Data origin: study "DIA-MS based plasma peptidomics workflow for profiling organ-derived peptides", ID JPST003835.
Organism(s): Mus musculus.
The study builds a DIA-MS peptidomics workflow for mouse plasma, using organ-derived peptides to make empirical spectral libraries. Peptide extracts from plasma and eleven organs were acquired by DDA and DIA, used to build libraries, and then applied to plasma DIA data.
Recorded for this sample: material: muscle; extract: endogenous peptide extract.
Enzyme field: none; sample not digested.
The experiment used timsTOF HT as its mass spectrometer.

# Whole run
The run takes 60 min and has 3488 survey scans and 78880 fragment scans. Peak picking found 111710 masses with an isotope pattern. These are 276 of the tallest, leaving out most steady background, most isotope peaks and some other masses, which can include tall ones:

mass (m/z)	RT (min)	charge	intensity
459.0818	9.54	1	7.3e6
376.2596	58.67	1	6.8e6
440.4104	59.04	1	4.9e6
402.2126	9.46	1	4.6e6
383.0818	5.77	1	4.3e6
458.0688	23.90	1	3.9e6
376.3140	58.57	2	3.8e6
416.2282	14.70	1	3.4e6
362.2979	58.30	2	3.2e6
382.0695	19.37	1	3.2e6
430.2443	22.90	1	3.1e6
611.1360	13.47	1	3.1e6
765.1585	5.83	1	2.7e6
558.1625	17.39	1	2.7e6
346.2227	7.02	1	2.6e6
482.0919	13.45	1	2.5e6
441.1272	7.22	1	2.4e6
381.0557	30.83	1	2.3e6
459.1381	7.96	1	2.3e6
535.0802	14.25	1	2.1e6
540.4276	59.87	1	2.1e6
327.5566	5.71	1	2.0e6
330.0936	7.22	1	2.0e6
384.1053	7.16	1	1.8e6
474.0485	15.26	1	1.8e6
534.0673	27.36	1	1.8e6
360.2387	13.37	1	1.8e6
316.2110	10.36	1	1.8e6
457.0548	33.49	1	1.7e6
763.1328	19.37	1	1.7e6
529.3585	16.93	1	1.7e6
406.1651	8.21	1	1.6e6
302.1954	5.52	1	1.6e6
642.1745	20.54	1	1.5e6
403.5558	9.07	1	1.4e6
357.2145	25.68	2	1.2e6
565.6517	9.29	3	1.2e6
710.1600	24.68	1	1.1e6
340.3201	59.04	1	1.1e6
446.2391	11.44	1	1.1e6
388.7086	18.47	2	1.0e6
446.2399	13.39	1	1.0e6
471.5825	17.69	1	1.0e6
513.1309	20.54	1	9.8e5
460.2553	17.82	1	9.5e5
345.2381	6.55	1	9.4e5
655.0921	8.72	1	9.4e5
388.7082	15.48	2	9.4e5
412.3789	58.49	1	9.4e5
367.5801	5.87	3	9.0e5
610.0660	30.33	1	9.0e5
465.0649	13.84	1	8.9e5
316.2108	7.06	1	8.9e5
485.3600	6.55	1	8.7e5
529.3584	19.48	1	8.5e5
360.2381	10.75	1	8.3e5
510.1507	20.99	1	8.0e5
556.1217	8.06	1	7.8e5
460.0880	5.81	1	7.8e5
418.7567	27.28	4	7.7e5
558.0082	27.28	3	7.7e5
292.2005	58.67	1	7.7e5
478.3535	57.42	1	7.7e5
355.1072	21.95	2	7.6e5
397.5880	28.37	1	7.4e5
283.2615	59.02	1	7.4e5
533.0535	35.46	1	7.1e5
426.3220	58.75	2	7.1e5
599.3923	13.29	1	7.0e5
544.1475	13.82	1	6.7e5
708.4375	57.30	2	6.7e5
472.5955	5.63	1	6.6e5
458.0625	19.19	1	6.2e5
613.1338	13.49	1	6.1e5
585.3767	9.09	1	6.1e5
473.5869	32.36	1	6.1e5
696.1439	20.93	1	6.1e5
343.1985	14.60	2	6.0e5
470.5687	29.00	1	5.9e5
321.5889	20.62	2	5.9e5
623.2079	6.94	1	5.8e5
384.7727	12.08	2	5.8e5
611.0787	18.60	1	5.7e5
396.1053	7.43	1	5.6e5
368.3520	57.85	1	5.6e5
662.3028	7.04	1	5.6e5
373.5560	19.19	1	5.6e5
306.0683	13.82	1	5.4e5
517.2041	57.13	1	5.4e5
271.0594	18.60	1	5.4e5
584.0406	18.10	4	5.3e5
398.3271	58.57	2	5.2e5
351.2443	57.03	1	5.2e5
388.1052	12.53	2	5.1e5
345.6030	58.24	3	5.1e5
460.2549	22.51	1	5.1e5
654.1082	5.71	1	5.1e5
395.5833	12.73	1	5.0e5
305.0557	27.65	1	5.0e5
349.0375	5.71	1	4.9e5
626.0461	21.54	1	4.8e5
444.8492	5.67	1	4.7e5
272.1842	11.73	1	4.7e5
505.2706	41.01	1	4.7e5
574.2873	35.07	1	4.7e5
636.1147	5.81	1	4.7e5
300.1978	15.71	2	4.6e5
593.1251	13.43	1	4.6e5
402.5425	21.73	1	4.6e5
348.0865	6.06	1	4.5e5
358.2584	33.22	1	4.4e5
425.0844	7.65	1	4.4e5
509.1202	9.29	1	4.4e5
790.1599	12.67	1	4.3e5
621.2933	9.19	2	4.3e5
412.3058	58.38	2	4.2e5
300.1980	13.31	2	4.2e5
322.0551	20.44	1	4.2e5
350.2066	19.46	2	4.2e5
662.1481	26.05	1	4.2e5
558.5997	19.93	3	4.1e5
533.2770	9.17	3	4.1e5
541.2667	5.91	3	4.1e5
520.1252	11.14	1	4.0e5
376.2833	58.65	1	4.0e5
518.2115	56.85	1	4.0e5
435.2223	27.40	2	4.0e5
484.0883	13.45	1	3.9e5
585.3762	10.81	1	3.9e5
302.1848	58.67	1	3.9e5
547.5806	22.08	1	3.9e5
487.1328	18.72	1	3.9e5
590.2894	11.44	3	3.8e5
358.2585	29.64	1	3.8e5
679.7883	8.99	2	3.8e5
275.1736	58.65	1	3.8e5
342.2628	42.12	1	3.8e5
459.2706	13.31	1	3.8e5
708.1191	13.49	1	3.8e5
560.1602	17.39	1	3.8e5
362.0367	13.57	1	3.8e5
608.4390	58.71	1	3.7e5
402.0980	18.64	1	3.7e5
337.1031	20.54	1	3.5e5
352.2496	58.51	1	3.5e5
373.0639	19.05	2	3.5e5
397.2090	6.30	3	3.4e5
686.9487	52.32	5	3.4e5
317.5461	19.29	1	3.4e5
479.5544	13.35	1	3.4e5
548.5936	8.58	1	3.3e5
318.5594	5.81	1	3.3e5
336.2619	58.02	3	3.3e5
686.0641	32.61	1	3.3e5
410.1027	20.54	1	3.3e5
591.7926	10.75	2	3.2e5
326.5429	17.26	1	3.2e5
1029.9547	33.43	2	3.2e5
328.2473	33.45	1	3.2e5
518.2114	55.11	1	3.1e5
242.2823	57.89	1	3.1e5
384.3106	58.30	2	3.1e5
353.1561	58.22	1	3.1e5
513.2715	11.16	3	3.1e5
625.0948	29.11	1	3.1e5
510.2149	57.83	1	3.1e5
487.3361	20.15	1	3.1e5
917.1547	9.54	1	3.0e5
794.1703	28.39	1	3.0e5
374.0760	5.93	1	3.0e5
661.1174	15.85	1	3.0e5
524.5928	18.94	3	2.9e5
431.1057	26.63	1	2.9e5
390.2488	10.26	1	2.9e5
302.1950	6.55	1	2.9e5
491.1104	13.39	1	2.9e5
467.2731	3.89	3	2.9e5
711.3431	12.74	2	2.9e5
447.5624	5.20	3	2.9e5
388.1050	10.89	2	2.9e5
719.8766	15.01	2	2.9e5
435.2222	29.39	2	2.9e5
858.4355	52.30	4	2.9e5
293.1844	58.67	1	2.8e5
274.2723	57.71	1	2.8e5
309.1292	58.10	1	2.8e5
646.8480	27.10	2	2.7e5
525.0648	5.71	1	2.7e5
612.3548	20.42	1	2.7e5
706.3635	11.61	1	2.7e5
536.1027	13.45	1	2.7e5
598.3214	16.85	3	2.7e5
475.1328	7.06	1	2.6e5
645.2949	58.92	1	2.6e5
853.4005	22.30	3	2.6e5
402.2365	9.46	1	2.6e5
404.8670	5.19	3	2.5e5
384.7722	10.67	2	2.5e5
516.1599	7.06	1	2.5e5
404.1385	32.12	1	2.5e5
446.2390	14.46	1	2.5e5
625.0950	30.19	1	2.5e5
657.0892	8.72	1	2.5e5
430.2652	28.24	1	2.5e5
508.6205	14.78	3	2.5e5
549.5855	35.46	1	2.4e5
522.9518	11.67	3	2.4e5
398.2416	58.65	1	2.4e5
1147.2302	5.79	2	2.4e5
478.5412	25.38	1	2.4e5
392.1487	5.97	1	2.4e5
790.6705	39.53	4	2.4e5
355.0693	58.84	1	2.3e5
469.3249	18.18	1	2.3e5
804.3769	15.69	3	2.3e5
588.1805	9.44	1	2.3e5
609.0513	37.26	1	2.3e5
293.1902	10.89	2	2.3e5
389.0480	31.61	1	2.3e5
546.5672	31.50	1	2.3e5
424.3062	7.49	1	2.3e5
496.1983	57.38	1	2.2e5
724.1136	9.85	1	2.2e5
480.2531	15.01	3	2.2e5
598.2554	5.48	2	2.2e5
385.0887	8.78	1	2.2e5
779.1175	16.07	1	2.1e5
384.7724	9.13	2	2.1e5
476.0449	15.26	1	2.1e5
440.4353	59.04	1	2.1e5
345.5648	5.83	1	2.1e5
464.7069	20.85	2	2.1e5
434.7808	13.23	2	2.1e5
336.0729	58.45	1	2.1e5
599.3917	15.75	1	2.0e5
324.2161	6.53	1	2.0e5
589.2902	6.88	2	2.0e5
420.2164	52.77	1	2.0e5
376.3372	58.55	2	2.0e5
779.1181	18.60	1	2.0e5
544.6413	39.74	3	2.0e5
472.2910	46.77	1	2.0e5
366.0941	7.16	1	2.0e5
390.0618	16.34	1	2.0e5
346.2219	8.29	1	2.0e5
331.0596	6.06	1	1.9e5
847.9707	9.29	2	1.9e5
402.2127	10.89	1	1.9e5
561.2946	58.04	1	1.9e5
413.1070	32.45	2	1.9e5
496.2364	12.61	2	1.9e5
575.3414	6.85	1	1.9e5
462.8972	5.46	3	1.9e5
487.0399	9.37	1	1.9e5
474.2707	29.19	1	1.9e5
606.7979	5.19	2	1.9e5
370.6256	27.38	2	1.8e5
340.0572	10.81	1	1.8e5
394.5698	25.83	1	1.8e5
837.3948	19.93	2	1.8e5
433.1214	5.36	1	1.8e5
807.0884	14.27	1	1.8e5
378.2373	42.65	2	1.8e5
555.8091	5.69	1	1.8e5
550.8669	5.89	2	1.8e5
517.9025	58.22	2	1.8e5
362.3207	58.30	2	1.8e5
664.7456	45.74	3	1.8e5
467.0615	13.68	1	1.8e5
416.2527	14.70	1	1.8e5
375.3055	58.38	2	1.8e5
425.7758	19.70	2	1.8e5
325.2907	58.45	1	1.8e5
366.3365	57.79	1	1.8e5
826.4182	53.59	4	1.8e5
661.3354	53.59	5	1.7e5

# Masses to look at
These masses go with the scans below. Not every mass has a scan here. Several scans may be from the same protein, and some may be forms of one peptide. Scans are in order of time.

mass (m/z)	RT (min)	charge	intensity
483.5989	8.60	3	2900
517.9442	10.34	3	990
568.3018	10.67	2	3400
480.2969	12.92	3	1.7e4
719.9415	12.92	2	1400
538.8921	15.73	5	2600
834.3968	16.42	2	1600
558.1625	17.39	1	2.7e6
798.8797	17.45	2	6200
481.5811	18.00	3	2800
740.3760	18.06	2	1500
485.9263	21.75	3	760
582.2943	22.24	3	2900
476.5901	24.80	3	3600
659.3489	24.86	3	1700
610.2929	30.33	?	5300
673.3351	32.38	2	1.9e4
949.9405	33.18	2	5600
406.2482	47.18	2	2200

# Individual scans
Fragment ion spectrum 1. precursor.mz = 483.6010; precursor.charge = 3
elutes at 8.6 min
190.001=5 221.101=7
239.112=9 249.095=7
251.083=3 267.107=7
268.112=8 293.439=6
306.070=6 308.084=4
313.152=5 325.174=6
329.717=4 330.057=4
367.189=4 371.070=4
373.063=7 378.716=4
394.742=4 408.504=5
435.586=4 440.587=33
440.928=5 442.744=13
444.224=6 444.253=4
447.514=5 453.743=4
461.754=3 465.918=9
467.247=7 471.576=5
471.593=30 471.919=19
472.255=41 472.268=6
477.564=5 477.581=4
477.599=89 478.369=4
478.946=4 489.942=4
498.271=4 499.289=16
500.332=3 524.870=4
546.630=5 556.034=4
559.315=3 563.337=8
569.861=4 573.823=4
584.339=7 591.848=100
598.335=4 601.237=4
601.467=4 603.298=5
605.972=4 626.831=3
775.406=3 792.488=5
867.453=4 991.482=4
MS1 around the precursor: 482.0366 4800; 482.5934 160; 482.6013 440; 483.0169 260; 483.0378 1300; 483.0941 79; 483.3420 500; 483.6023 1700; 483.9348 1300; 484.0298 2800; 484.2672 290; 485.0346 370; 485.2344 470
Explained peaks: 378.716 (y6²⁺), 442.744 (y7²⁺), 499.289 (y8²⁺), 563.337 (y9²⁺), 591.848 (y10²⁺), 440.587 (y11³⁺), 267.107 (b2), 867.453 (y7-NH3), 249.095 (b2-H2O), 239.112 (a2), 477.599 (p-H2O³⁺)
Candidates, best first:
#1 EHGKLQAWAPRR (90%)

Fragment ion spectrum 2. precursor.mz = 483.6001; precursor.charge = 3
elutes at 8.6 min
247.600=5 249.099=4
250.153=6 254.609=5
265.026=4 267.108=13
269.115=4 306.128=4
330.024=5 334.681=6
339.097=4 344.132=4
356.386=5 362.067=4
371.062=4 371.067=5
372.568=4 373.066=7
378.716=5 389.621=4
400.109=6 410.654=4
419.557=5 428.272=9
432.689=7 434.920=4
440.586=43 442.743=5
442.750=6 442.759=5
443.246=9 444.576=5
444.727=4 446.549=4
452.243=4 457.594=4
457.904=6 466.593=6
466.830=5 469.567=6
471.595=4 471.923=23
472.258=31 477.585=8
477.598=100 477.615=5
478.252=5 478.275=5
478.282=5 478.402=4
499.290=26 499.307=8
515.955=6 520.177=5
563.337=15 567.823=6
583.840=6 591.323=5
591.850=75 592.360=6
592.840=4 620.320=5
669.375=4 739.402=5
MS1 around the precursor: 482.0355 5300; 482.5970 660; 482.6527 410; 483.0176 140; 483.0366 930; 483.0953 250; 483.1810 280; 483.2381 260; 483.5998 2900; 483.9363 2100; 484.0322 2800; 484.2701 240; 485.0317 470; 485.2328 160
Same precursor as scan 1 and at about the same time. Shared peaks include scan 1's b2, y6²⁺, y7²⁺, y8²⁺, y9²⁺, y10²⁺ and y11³⁺.
Explained peaks: 428.272 (y3), 499.307 (y4), 378.716 (y6²⁺), 442.743 (y7²⁺), 499.290 (y8²⁺), 563.337 (y9²⁺), 591.850 (y10²⁺), 440.586 (y11³⁺), 267.108 (b2), 334.681 (y5-NH3²⁺), 739.402 (y6-NH3), 249.099 (b2-H2O), 477.598 (p-H2O³⁺)
Candidates, best first:
#1 EHGKLQAWAPRR (99%)

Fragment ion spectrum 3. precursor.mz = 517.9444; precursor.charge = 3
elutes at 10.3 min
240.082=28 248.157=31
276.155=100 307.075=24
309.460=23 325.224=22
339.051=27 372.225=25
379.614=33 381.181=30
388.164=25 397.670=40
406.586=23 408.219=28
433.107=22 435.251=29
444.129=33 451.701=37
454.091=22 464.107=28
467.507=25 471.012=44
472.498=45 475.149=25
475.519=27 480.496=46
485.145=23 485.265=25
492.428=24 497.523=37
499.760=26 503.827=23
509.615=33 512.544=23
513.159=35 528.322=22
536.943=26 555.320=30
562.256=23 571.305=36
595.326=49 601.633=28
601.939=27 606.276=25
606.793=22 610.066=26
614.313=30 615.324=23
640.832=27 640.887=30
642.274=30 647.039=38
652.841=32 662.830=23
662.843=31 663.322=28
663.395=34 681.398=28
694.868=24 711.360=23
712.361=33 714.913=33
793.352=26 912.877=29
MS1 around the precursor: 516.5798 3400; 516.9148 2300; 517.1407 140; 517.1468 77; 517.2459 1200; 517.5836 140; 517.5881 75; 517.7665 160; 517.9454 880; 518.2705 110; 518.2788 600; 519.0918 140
Explained peaks: 248.157 (y2), 606.276 (y9²⁺), 662.830 (y10²⁺), 712.361 (y11²⁺), 595.326 (b9²⁺), 652.841 (b10²⁺), 388.164 (y6-NH3²⁺), 451.701 (y7-H2O²⁺), 372.225 (b6-NH3²⁺)
Candidates, best first:
#1 KVLYKQNWEDTK (90%)

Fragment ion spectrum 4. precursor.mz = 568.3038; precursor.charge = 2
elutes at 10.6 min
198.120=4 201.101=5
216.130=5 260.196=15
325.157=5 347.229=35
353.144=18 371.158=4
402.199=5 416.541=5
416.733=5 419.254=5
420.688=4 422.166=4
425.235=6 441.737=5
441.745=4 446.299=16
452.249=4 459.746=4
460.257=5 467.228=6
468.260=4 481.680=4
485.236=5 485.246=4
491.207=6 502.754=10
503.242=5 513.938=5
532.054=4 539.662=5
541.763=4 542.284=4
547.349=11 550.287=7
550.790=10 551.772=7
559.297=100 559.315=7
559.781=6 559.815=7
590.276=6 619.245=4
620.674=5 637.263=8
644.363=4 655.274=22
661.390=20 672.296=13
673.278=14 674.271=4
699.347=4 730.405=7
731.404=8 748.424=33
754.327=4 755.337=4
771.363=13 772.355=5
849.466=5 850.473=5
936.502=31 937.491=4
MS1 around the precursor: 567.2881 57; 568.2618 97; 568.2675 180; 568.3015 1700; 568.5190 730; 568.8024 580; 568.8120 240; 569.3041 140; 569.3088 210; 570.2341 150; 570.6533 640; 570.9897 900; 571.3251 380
Explained peaks: 260.196 (y2), 347.229 (y3), 446.299 (y4), 547.349 (y5), 661.390 (y6), 748.424 (y7), 849.466 (y8), 425.235 (y8²⁺), 936.502 (y9), 502.754 (b10²⁺), 644.363 (y6-NH3), 730.405 (y7-H2O), 731.404 (y7-NH3), 459.746 (y9-H2O²⁺), 371.158 (b4-NH3), 672.296 (b7-H2O), 673.278 (b7-NH3), 771.363 (b8-H2O), 772.355 (b8-NH3), 559.297 (p-H2O²⁺), 559.781 (p-NH3²⁺), 402.199 (internal SNTV)
Candidates, best first:
#1 QASTSNTVSKL (99%)

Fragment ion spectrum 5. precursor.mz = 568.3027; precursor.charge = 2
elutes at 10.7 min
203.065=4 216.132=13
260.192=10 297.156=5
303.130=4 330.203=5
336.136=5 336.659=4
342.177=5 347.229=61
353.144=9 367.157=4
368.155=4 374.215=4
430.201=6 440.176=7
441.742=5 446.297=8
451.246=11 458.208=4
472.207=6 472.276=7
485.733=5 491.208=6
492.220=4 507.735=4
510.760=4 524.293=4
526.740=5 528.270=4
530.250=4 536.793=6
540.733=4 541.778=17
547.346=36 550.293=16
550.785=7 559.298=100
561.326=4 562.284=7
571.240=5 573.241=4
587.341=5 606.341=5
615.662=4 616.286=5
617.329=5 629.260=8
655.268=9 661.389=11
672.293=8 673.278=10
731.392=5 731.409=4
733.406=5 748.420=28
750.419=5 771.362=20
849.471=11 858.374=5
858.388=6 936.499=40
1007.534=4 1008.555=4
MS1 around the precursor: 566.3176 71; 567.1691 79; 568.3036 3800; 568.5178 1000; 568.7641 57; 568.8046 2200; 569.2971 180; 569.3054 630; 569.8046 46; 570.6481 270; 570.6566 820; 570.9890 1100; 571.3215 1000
The same precursor as scan 4 and at about the same time. Shared peaks include that scan's y3, y4, y5, y6, y7, y8 and y9.
Explained peaks: 347.229 (y3), 446.297 (y4), 547.346 (y5), 661.389 (y6), 748.420 (y7), 849.471 (y8), 936.499 (y9), 1007.534 (y10), 330.203 (y3-NH3), 731.392 (y7-NH3), 672.293 (b7-H2O), 673.278 (b7-NH3), 771.362 (b8-H2O), 858.388 (b9-H2O), 559.298 (p-H2O²⁺), 216.132 (internal SK), 303.130 (internal TSN)
Candidates, best first:
#1 QASTSNTVSKL (99%)

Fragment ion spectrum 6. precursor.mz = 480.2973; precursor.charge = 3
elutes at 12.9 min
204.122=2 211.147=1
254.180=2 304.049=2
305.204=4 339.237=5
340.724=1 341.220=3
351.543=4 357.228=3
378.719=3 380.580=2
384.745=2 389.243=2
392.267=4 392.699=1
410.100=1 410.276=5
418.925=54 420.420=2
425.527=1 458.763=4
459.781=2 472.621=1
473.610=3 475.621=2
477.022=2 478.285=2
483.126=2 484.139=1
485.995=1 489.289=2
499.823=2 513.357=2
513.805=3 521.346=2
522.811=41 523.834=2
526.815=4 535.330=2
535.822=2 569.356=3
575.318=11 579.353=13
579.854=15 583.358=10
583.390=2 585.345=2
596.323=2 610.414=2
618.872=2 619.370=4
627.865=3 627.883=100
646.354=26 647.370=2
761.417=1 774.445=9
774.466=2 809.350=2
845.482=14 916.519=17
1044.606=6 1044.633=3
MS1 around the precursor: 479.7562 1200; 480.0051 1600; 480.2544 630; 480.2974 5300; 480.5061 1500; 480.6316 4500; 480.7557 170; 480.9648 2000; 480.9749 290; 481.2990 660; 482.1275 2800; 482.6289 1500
Explained peaks: 575.318 (y5), 646.354 (y6), 774.445 (y7), 845.482 (y8), 916.519 (y9), 458.763 (y9²⁺), 1044.606 (y10), 522.811 (y10²⁺), 579.353 (y11²⁺), 627.883 (y12²⁺), 418.925 (y12³⁺), 618.872 (b12²⁺), 378.719 (y7-H2O²⁺), 513.805 (y10-H2O²⁺), 619.370 (y12-NH3²⁺), 339.237 (internal PIK), 410.276 (internal PIKA), 579.854 (y11²⁺ M+1)
Candidates, best first:
#1 AIPIKAAKASREIA (99%)

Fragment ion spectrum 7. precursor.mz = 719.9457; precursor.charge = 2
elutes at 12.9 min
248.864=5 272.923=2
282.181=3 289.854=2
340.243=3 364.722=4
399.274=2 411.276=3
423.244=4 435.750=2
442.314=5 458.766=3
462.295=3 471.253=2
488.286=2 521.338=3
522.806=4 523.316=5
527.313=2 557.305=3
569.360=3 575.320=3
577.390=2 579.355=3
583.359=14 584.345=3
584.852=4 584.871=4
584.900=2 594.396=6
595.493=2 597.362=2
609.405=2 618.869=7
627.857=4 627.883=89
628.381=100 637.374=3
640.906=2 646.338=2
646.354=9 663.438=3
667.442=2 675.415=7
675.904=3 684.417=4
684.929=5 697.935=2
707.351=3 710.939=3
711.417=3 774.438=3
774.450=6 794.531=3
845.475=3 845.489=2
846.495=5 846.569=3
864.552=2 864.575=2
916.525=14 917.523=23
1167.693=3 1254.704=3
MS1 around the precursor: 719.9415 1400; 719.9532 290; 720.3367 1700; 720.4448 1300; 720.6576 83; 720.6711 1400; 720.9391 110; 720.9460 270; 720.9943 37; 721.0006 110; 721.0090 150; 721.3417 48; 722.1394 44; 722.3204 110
The same neutral mass as scan 6, in a different charge state and at about the same time. Recurring here: scan 6's y6, y7, y8, y9, y9²⁺, y10²⁺, y11²⁺ and y12²⁺.
Explained peaks: 488.286 (y4), 575.320 (y5), 646.354 (y6), 774.450 (y7), 845.489 (y8), 423.244 (y8²⁺), 916.525 (y9), 458.766 (y9²⁺), 522.806 (y10²⁺), 579.355 (y11²⁺), 627.883 (y12²⁺), 684.417 (y13²⁺), 282.181 (b3), 594.396 (b6), 864.575 (b9), 618.869 (b12²⁺), 675.415 (b13²⁺), 471.253 (y4-NH3), 557.305 (y5-H2O), 675.904 (y13-NH3²⁺), 846.569 (b9-H2O), 710.939 (p-H2O²⁺), 711.417 (p-NH3²⁺), 399.274 (internal KAAK), 628.381 (y12²⁺ M+1)
Candidates, best first:
#1 AIPIKAAKASREIA (99%)

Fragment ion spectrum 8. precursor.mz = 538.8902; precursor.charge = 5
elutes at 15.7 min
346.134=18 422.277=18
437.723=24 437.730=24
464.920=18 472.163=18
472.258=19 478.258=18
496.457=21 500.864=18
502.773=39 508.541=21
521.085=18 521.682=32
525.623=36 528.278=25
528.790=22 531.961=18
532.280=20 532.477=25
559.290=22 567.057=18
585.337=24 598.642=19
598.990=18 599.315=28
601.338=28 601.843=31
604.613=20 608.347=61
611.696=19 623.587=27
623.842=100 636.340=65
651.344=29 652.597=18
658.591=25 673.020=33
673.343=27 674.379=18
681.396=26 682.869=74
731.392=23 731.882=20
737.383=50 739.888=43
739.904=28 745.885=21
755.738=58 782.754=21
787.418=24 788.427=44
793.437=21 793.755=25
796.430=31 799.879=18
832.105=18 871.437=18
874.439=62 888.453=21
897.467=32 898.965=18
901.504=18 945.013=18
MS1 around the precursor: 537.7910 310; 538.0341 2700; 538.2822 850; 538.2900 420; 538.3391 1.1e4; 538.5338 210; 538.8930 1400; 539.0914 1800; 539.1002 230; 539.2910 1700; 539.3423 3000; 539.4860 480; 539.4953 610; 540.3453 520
Explained peaks: 422.277 (y3), 608.347 (y5), 737.383 (y6), 874.439 (y7), 437.723 (y7²⁺), 601.338 (y10²⁺), 682.869 (y11²⁺), 739.888 (y12²⁺), 796.430 (y13²⁺), 897.467 (y15²⁺), 598.642 (y15³⁺), 636.340 (y16³⁺), 528.278 (b5), 731.392 (y12-NH3²⁺), 787.418 (y13-H2O²⁺), 888.453 (y15-H2O²⁺), 945.013 (y16-H2O²⁺), 601.843 (y10²⁺ M+1)
Candidates, best first:
#1 AQLNTKQLSDLNYKAKHEGEKFK (99%)

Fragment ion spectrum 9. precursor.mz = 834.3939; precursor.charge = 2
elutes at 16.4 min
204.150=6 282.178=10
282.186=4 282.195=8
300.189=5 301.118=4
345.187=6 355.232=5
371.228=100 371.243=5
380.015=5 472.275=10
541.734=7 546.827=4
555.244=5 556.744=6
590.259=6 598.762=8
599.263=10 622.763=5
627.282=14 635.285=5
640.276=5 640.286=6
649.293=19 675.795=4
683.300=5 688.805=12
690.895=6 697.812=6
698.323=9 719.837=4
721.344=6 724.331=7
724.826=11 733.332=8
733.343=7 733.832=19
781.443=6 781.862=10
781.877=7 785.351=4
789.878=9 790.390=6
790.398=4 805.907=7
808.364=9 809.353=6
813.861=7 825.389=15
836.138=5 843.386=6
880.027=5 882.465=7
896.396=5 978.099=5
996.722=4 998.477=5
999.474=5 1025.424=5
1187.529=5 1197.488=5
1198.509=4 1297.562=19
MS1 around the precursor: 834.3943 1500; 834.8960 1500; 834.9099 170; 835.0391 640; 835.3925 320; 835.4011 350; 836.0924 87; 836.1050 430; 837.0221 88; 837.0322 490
Explained peaks: 371.228 (y4), 472.275 (y5), 345.187 (b3), 808.364 (b7), 598.762 (b11²⁺), 1297.562 (b12), 649.293 (b12²⁺), 697.812 (b13²⁺), 733.332 (b14²⁺), 789.878 (b15²⁺), 640.276 (b12-H2O²⁺), 688.805 (b13-H2O²⁺), 724.331 (b14-H2O²⁺), 724.826 (b14-NH3²⁺), 825.389 (p-H2O²⁺), 282.178 (internal PAL), 599.263 (b11²⁺ M+1)
Candidates, best first:
#1 RTSDYGQSETATPALA (90%)

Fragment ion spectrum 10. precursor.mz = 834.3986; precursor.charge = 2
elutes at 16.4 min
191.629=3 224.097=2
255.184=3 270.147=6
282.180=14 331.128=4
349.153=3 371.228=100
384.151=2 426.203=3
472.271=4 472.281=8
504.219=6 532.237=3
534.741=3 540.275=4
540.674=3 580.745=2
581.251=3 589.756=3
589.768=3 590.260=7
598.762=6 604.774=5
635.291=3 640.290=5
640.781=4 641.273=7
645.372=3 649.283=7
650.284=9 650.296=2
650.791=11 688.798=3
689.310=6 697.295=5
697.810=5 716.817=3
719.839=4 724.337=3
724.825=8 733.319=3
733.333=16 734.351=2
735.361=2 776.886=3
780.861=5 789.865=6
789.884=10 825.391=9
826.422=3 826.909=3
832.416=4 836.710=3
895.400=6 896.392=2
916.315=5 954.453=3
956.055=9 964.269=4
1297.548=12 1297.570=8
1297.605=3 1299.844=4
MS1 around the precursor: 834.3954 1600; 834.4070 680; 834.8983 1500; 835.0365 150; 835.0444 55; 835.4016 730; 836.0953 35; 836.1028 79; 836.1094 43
Same precursor as scan 9 and at about the same time. The peaks in common include that scan's b11²⁺, b12, b12²⁺, b13²⁺, b14²⁺, b15²⁺, y4 and y5.
Explained peaks: 371.228 (y4), 472.281 (y5), 895.400 (b8), 598.762 (b11²⁺), 1297.570 (b12), 649.283 (b12²⁺), 697.810 (b13²⁺), 733.333 (b14²⁺), 789.865 (b15²⁺), 589.756 (b11-H2O²⁺), 590.260 (b11-NH3²⁺), 640.290 (b12-H2O²⁺), 640.781 (b12-NH3²⁺), 688.798 (b13-H2O²⁺), 689.310 (b13-NH3²⁺), 724.337 (b14-H2O²⁺), 724.825 (b14-NH3²⁺), 780.861 (b15-H2O²⁺), 825.391 (p-H2O²⁺), 270.147 (internal ATP), 282.180 (internal PAL), 349.153 (internal YGQ)
Candidates, best first:
#1 RTSDYGQSETATPALA (90%)

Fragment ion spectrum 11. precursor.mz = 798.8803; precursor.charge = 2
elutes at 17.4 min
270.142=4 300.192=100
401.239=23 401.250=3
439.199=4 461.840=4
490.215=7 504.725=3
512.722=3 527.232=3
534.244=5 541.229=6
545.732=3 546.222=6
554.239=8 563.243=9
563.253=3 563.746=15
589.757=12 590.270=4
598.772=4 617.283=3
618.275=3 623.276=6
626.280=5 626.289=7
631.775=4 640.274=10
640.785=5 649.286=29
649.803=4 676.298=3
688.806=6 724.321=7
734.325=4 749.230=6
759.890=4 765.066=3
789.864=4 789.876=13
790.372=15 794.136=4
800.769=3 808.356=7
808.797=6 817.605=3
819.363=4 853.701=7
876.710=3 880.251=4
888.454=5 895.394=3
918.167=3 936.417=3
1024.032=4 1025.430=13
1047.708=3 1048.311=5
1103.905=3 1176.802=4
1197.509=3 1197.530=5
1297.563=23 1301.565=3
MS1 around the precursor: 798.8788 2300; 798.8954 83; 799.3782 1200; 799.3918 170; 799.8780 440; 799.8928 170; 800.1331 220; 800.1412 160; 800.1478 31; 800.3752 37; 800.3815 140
Relative to scan 9, this peptide measures about 71.03 Da lighter. Shared peaks include that scan's b7, b12 and b12²⁺. Moved by the same mass, divided by the ion's charge: scan 9's b11²⁺ to 563.243 (b10²⁺ here), y5 to 401.239 (y4 here).
Explained peaks: 300.192 (y3), 401.239 (y4), 623.276 (b5), 808.356 (b7), 895.394 (b8), 512.722 (b9²⁺), 563.243 (b10²⁺), 1297.563 (b12), 649.286 (b12²⁺), 554.239 (b10-H2O²⁺), 589.757 (b11-H2O²⁺), 640.274 (b12-H2O²⁺), 688.806 (b13-H2O²⁺), 724.321 (b14-H2O²⁺), 789.876 (p-H2O²⁺), 790.372 (p-NH3²⁺)
Candidates, best first:
#1 RTSDYGQSETATPAL (99%)

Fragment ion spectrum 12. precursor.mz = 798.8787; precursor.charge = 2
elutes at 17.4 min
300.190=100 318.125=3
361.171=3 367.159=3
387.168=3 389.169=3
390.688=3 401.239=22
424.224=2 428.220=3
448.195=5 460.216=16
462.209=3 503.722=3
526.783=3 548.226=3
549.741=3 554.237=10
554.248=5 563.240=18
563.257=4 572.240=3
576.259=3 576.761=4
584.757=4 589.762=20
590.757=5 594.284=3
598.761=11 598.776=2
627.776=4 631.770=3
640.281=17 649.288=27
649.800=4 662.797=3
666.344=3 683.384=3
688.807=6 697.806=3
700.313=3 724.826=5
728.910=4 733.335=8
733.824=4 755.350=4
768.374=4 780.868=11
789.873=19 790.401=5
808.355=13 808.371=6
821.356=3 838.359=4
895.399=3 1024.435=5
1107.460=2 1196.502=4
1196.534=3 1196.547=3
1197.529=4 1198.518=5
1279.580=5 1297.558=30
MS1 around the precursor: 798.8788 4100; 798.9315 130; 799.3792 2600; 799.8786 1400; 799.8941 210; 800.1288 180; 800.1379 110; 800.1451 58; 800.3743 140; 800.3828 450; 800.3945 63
The same precursor as scan 11 and at about the same time. Recurring here: scan 11's b7, b8, b10²⁺, b12, b12²⁺, y3 and y4.
Explained peaks: 300.190 (y3), 401.239 (y4), 460.216 (b4), 808.355 (b7), 895.399 (b8), 448.195 (b8²⁺), 1024.435 (b9), 563.240 (b10²⁺), 1196.534 (b11), 598.761 (b11²⁺), 1297.558 (b12), 649.288 (b12²⁺), 697.806 (b13²⁺), 733.335 (b14²⁺), 503.722 (b9-H2O²⁺), 1107.460 (b10-H2O), 554.237 (b10-H2O²⁺), 589.762 (b11-H2O²⁺), 1279.580 (b12-H2O), 640.281 (b12-H2O²⁺), 688.807 (b13-H2O²⁺), 724.826 (b14-NH3²⁺), 789.873 (p-H2O²⁺), 389.169 (internal SETA)
Candidates, best first:
#1 RTSDYGQSETATPAL (99%)

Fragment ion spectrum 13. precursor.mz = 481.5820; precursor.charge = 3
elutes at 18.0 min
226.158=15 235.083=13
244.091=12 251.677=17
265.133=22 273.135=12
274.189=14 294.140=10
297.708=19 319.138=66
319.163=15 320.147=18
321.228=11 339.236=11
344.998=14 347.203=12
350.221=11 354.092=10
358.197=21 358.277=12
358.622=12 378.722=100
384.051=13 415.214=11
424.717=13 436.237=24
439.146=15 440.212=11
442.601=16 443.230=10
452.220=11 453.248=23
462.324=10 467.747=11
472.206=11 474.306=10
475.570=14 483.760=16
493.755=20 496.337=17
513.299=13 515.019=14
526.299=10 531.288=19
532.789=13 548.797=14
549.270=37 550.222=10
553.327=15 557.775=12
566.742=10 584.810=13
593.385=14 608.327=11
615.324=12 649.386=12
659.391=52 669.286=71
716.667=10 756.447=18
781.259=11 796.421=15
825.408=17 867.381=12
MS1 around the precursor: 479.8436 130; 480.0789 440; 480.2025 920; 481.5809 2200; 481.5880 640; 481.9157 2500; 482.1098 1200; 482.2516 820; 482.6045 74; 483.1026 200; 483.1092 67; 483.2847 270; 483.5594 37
Explained peaks: 319.138 (y2), 531.288 (y4), 659.391 (y5), 756.447 (y6), 378.722 (y6²⁺), 436.237 (y7²⁺), 493.755 (y8²⁺), 557.775 (y9²⁺), 549.270 (y9-NH3²⁺), 440.212 (b4-NH3), 669.286 (b6-H2O), 475.570 (p-H2O³⁺), 339.236 (internal PKL), 472.206 (internal LQDD)
Candidates, best first:
#1 QSLQDDPKLVHY (99%)

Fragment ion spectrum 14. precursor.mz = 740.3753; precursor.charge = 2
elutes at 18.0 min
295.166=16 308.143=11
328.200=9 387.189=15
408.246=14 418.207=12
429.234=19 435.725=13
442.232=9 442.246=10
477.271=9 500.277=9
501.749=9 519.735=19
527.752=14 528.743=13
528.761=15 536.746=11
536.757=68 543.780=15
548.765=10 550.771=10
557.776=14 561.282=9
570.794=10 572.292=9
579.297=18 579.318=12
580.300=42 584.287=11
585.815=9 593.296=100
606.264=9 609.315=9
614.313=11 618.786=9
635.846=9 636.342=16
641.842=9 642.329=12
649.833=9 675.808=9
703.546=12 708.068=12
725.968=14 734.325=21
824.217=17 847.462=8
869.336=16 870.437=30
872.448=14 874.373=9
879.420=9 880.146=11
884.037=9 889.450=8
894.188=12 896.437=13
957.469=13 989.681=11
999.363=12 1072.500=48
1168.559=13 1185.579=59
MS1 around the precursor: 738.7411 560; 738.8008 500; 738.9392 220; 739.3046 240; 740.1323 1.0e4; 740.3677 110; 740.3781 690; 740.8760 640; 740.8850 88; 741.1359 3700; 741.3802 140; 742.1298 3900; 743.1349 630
Explained peaks: 295.166 (y2), 408.246 (y3), 328.200 (b3), 442.246 (b4), 870.437 (b8), 435.725 (b8²⁺), 957.469 (b9), 1072.500 (b10), 536.757 (b10²⁺), 1185.579 (b11), 593.296 (b11²⁺), 649.833 (b12²⁺), 527.752 (b10-H2O²⁺), 1168.559 (b11-NH3), 584.287 (b11-H2O²⁺), 387.189 (internal ASDI), 429.234 (internal SDIL)
Candidates, best first:
#1 AKQNTQQASDILY (99%)

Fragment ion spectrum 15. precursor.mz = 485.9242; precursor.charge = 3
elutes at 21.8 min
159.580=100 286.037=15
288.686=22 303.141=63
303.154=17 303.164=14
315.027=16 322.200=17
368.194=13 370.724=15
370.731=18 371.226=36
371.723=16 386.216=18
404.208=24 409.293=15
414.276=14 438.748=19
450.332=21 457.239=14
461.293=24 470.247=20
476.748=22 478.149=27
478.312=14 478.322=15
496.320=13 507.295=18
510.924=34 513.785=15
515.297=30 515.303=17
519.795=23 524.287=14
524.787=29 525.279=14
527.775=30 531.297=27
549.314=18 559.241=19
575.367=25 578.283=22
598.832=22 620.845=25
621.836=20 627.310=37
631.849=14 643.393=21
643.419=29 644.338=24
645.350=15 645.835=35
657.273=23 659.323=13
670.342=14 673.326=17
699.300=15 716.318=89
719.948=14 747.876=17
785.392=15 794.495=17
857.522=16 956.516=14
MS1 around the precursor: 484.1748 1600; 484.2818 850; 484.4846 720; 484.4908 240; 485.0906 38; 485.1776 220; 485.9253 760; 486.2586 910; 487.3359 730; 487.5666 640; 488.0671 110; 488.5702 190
Explained peaks: 303.141 (y2), 515.297 (y4), 643.393 (y5), 322.200 (y5²⁺), 370.724 (y6²⁺), 716.318 (b6), 527.775 (b9²⁺), 645.835 (b11²⁺), 476.748 (y8-H2O²⁺), 699.300 (b6-NH3), 478.312 (internal KLVH), 575.367 (internal PKLVH)
Candidates, best first:
#1 RSLEDDPKLVHF (99%)

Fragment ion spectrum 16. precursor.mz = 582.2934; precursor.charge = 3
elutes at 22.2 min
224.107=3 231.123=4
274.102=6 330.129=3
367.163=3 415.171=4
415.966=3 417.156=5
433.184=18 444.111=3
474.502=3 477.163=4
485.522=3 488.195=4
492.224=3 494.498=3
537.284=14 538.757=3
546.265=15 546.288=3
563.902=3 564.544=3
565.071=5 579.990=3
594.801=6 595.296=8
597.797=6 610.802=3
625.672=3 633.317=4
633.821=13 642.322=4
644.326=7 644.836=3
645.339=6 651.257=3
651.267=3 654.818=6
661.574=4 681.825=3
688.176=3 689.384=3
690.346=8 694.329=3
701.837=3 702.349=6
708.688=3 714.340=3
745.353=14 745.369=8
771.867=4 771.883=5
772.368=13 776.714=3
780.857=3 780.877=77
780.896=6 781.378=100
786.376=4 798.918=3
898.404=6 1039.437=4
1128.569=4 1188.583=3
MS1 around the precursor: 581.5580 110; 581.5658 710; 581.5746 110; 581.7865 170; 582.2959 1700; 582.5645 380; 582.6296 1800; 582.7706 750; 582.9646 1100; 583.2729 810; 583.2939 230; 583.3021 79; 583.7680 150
Explained peaks: 433.184 (y3), 546.265 (y4), 645.339 (y5), 537.284 (y8²⁺), 1188.583 (y9), 594.801 (y9²⁺), 644.326 (y10²⁺), 701.837 (y11²⁺), 745.353 (y12²⁺), 780.877 (y13²⁺), 415.171 (y3-H2O), 771.867 (y13-H2O²⁺), 772.368 (y13-NH3²⁺), 274.102 (internal ASD), 330.129 (internal DVD), 781.378 (y13²⁺ M+1)
Candidates, best first:
#1 AIASDVDYKHVLHNY (99%)

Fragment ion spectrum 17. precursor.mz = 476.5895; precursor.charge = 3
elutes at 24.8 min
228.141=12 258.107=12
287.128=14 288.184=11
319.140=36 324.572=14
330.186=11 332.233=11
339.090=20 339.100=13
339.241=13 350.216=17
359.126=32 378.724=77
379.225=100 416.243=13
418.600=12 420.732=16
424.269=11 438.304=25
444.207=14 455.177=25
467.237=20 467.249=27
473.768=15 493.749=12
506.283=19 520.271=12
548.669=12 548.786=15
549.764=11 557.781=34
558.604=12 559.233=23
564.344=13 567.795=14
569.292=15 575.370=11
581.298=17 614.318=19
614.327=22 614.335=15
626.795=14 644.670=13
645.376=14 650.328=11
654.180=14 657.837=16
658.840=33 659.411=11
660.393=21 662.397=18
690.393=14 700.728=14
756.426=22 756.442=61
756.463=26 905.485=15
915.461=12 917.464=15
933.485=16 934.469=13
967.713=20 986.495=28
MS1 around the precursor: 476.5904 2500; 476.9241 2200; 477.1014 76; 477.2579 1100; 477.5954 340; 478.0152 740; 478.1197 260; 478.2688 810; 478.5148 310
Explained peaks: 319.140 (y2), 756.442 (y6), 378.724 (y6²⁺), 986.495 (y8), 493.749 (y8²⁺), 557.781 (y9²⁺), 614.318 (y10²⁺), 657.837 (y11²⁺), 339.241 (internal PKL), 350.216 (internal LVH), 438.304 (internal PKLV), 444.207 (internal SLQD), 575.370 (internal PKLVH)
Candidates, best first:
#1 LSLQDDPKLVHY (99%)

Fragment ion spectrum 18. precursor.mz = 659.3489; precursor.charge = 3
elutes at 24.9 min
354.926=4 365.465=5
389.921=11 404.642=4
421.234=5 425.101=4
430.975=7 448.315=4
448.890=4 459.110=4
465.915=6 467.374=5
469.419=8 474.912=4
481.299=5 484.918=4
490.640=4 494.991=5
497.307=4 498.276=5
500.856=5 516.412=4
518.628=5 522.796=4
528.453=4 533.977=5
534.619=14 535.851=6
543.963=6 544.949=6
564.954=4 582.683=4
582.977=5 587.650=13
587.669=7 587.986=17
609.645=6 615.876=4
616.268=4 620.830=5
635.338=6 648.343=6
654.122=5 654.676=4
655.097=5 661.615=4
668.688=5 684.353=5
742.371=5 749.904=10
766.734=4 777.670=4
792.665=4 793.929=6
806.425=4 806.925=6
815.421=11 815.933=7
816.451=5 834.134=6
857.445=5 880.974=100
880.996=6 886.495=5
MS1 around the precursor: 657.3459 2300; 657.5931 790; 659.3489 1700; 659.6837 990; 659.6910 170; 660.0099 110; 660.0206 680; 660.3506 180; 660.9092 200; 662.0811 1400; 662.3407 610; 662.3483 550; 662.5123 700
Explained peaks: 857.445 (y17²⁺)
Candidates, best first:
#1 VYRAVMAAGARHGLVNAGY (25%)
#2 NKICFIPGMVGPILEMTL (20%)

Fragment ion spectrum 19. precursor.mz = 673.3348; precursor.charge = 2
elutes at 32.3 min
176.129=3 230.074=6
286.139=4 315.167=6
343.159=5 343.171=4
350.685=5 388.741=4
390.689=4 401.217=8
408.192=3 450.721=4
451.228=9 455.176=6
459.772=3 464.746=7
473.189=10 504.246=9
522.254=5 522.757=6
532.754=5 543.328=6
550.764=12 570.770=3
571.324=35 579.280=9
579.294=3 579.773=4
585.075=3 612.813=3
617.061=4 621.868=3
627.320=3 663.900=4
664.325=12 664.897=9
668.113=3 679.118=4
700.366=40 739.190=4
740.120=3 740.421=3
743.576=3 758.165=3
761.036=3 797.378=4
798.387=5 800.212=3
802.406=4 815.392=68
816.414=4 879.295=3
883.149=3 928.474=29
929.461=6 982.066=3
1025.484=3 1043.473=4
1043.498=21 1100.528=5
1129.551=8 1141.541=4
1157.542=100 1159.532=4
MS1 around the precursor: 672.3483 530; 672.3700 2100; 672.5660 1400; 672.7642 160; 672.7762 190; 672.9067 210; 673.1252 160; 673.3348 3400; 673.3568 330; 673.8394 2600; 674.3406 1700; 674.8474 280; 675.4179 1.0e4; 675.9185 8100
Explained peaks: 401.217 (b3), 571.324 (b5), 700.366 (b6), 350.685 (b6²⁺), 815.392 (b7), 408.192 (b7²⁺), 928.474 (b8), 464.746 (b8²⁺), 1043.498 (b9), 522.254 (b9²⁺), 1100.528 (b10), 550.764 (b10²⁺), 1157.542 (b11), 579.280 (b11²⁺), 797.378 (b7-H2O), 1025.484 (b9-H2O), 570.770 (b11-NH3²⁺), 543.328 (a5), 1129.551 (a11), 664.325 (p-H2O²⁺), 286.139 (internal LDG), 473.189 (internal EDLD)
Candidates, best first:
#1 (ac)-TTRGLEDLDGGLG (99%)

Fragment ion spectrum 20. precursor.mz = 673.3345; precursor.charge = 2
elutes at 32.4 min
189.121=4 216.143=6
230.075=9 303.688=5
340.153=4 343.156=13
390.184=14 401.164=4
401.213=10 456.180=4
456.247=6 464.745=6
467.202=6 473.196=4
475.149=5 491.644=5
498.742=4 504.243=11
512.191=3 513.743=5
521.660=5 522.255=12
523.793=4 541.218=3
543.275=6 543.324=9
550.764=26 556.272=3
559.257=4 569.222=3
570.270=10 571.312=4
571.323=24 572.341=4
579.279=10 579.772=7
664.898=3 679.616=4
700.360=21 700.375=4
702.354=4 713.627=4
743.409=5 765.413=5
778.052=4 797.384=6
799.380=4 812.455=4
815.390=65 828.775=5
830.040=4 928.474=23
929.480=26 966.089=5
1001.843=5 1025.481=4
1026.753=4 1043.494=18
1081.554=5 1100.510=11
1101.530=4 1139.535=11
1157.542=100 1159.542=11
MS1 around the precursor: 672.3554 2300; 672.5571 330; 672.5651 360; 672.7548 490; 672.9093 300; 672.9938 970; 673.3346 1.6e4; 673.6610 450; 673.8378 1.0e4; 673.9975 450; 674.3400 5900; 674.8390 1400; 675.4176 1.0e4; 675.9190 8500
Same precursor as scan 19 and at about the same time. The peaks in common include scan 19's b8, b8²⁺, b9, b9²⁺, b10, b10²⁺, b11 and b11²⁺.
Explained peaks: 189.121 (y2), 401.213 (b3), 571.323 (b5), 700.360 (b6), 815.390 (b7), 928.474 (b8), 464.745 (b8²⁺), 1043.494 (b9), 522.255 (b9²⁺), 1100.510 (b10), 550.764 (b10²⁺), 1157.542 (b11), 579.279 (b11²⁺), 797.384 (b7-H2O), 1025.481 (b9-H2O), 513.743 (b9-NH3²⁺), 1139.535 (b11-H2O), 570.270 (b11-H2O²⁺), 543.324 (a5), 230.075 (internal DGG), 401.164 (internal DLDG), 929.480 (b8 M+1)
Candidates, best first:
#1 (ac)-TTRGLEDLDGGLG (99%)

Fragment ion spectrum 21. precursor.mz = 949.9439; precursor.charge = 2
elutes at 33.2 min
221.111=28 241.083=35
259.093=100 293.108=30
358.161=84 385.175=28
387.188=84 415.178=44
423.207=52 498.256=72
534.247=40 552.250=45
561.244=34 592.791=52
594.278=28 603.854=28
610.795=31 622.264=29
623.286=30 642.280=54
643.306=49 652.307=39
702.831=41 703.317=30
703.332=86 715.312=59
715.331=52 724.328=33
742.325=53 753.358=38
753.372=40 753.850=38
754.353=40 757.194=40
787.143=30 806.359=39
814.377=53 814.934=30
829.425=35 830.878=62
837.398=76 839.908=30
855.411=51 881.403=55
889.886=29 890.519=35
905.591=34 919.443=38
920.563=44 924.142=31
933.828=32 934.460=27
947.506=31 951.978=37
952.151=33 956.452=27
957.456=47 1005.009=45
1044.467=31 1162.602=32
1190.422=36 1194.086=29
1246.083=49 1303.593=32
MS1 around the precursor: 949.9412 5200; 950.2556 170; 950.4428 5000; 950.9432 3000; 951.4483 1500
Explained peaks: 221.111 (y2), 423.207 (y4), 552.250 (y5), 715.312 (y6), 814.377 (y7), 1044.467 (y9), 259.093 (b2), 358.161 (b3), 742.325 (b7), 855.411 (b8), 956.452 (b9), 534.247 (y5-H2O), 241.083 (b2-H2O), 837.398 (b8-H2O), 498.256 (internal PGETI)
Candidates, best first:
#1 EEVPGETITEVYETTTT (99%)

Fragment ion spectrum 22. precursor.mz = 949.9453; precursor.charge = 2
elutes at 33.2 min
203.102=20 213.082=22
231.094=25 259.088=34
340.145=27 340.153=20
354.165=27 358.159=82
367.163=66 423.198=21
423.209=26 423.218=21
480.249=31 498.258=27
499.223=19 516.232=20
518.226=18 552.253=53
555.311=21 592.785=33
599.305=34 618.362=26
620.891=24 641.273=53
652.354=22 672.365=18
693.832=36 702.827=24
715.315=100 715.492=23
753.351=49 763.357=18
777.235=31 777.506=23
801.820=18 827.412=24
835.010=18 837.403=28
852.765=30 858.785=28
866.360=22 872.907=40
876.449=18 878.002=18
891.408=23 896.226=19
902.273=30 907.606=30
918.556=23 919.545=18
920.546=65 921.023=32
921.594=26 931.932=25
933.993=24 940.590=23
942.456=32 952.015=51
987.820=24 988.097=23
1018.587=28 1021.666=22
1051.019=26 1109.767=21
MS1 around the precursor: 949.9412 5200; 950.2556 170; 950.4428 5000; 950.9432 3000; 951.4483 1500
The same precursor as scan 21 and at about the same time. Recurring here: scan 21's b2, b3, y4, y5 and y6.
Explained peaks: 423.209 (y4), 552.253 (y5), 715.315 (y6), 259.088 (b2), 358.159 (b3), 641.273 (b6), 203.102 (y2-H2O), 340.153 (b3-H2O), 837.403 (b8-H2O), 231.094 (a2), 498.258 (internal PGETI), 599.305 (internal PGETIT)
Candidates, best first:
#1 EEVPGETITEVYETTTT (90%)

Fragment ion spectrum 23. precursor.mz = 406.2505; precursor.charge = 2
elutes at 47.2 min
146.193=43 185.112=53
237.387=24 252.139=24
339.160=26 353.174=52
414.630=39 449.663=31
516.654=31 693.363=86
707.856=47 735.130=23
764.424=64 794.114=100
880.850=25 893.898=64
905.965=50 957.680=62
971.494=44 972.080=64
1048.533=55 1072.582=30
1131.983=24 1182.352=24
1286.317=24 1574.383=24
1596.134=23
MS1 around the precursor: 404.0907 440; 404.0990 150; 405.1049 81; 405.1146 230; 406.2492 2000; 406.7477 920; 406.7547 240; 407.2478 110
Explained peaks: no ion series assigned
Candidates, best first: unidentified

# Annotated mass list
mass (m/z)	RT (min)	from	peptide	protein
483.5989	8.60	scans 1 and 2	EHGKLQAWAPRR	Jsrp1
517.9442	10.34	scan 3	KVLYKQNWEDTK	Neb
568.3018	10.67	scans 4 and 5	QASTSNTVSKL	Cavin2
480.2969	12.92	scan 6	AIPIKAAKASREIA	Neb
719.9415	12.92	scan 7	AIPIKAAKASREIA	Neb
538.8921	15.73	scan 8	AQLNTKQLSDLNYKAKHEGEKFK	Neb
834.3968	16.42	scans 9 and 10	RTSDYGQSETATPALA	Neb
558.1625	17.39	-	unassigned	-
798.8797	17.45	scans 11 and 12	RTSDYGQSETATPAL	Neb
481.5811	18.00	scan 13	QSLQDDPKLVHY	Neb
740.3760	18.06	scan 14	AKQNTQQASDILY	Neb
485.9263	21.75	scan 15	RSLEDDPKLVHF	Neb
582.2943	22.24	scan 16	AIASDVDYKHVLHNY	Neb
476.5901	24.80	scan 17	LSLQDDPKLVHY	Neb
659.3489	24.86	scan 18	VYRAVMAAGARHGLVNAGY (only a guess)	-
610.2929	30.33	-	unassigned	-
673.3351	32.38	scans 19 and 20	(ac)-TTRGLEDLDGGLG	Jsrp1
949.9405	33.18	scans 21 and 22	EEVPGETITEVYETTTT	Neb
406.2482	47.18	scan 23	unassigned	-

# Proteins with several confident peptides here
- Scans 1, 2, 19 and 20: 2 peptides of Junctional sarcoplasmic reticulum protein 1 (Jsrp1, Q3MI48). These scans cover residues 2-14 and 304-315 of its 332 residues.
- Scans 3, 6, 7, 8, 9, 10, 11, 12, 13, 14, 15, 16, 17, 21 and 22: 11 peptides of Nebulin (Neb, A0A571BF58). These scans cover residues 21-53, 164-175, 756-778, 905-919, 1098-1109, 1244-1256, 1586-1597, 1830-1841 and 2528-2541 of its 7523 residues.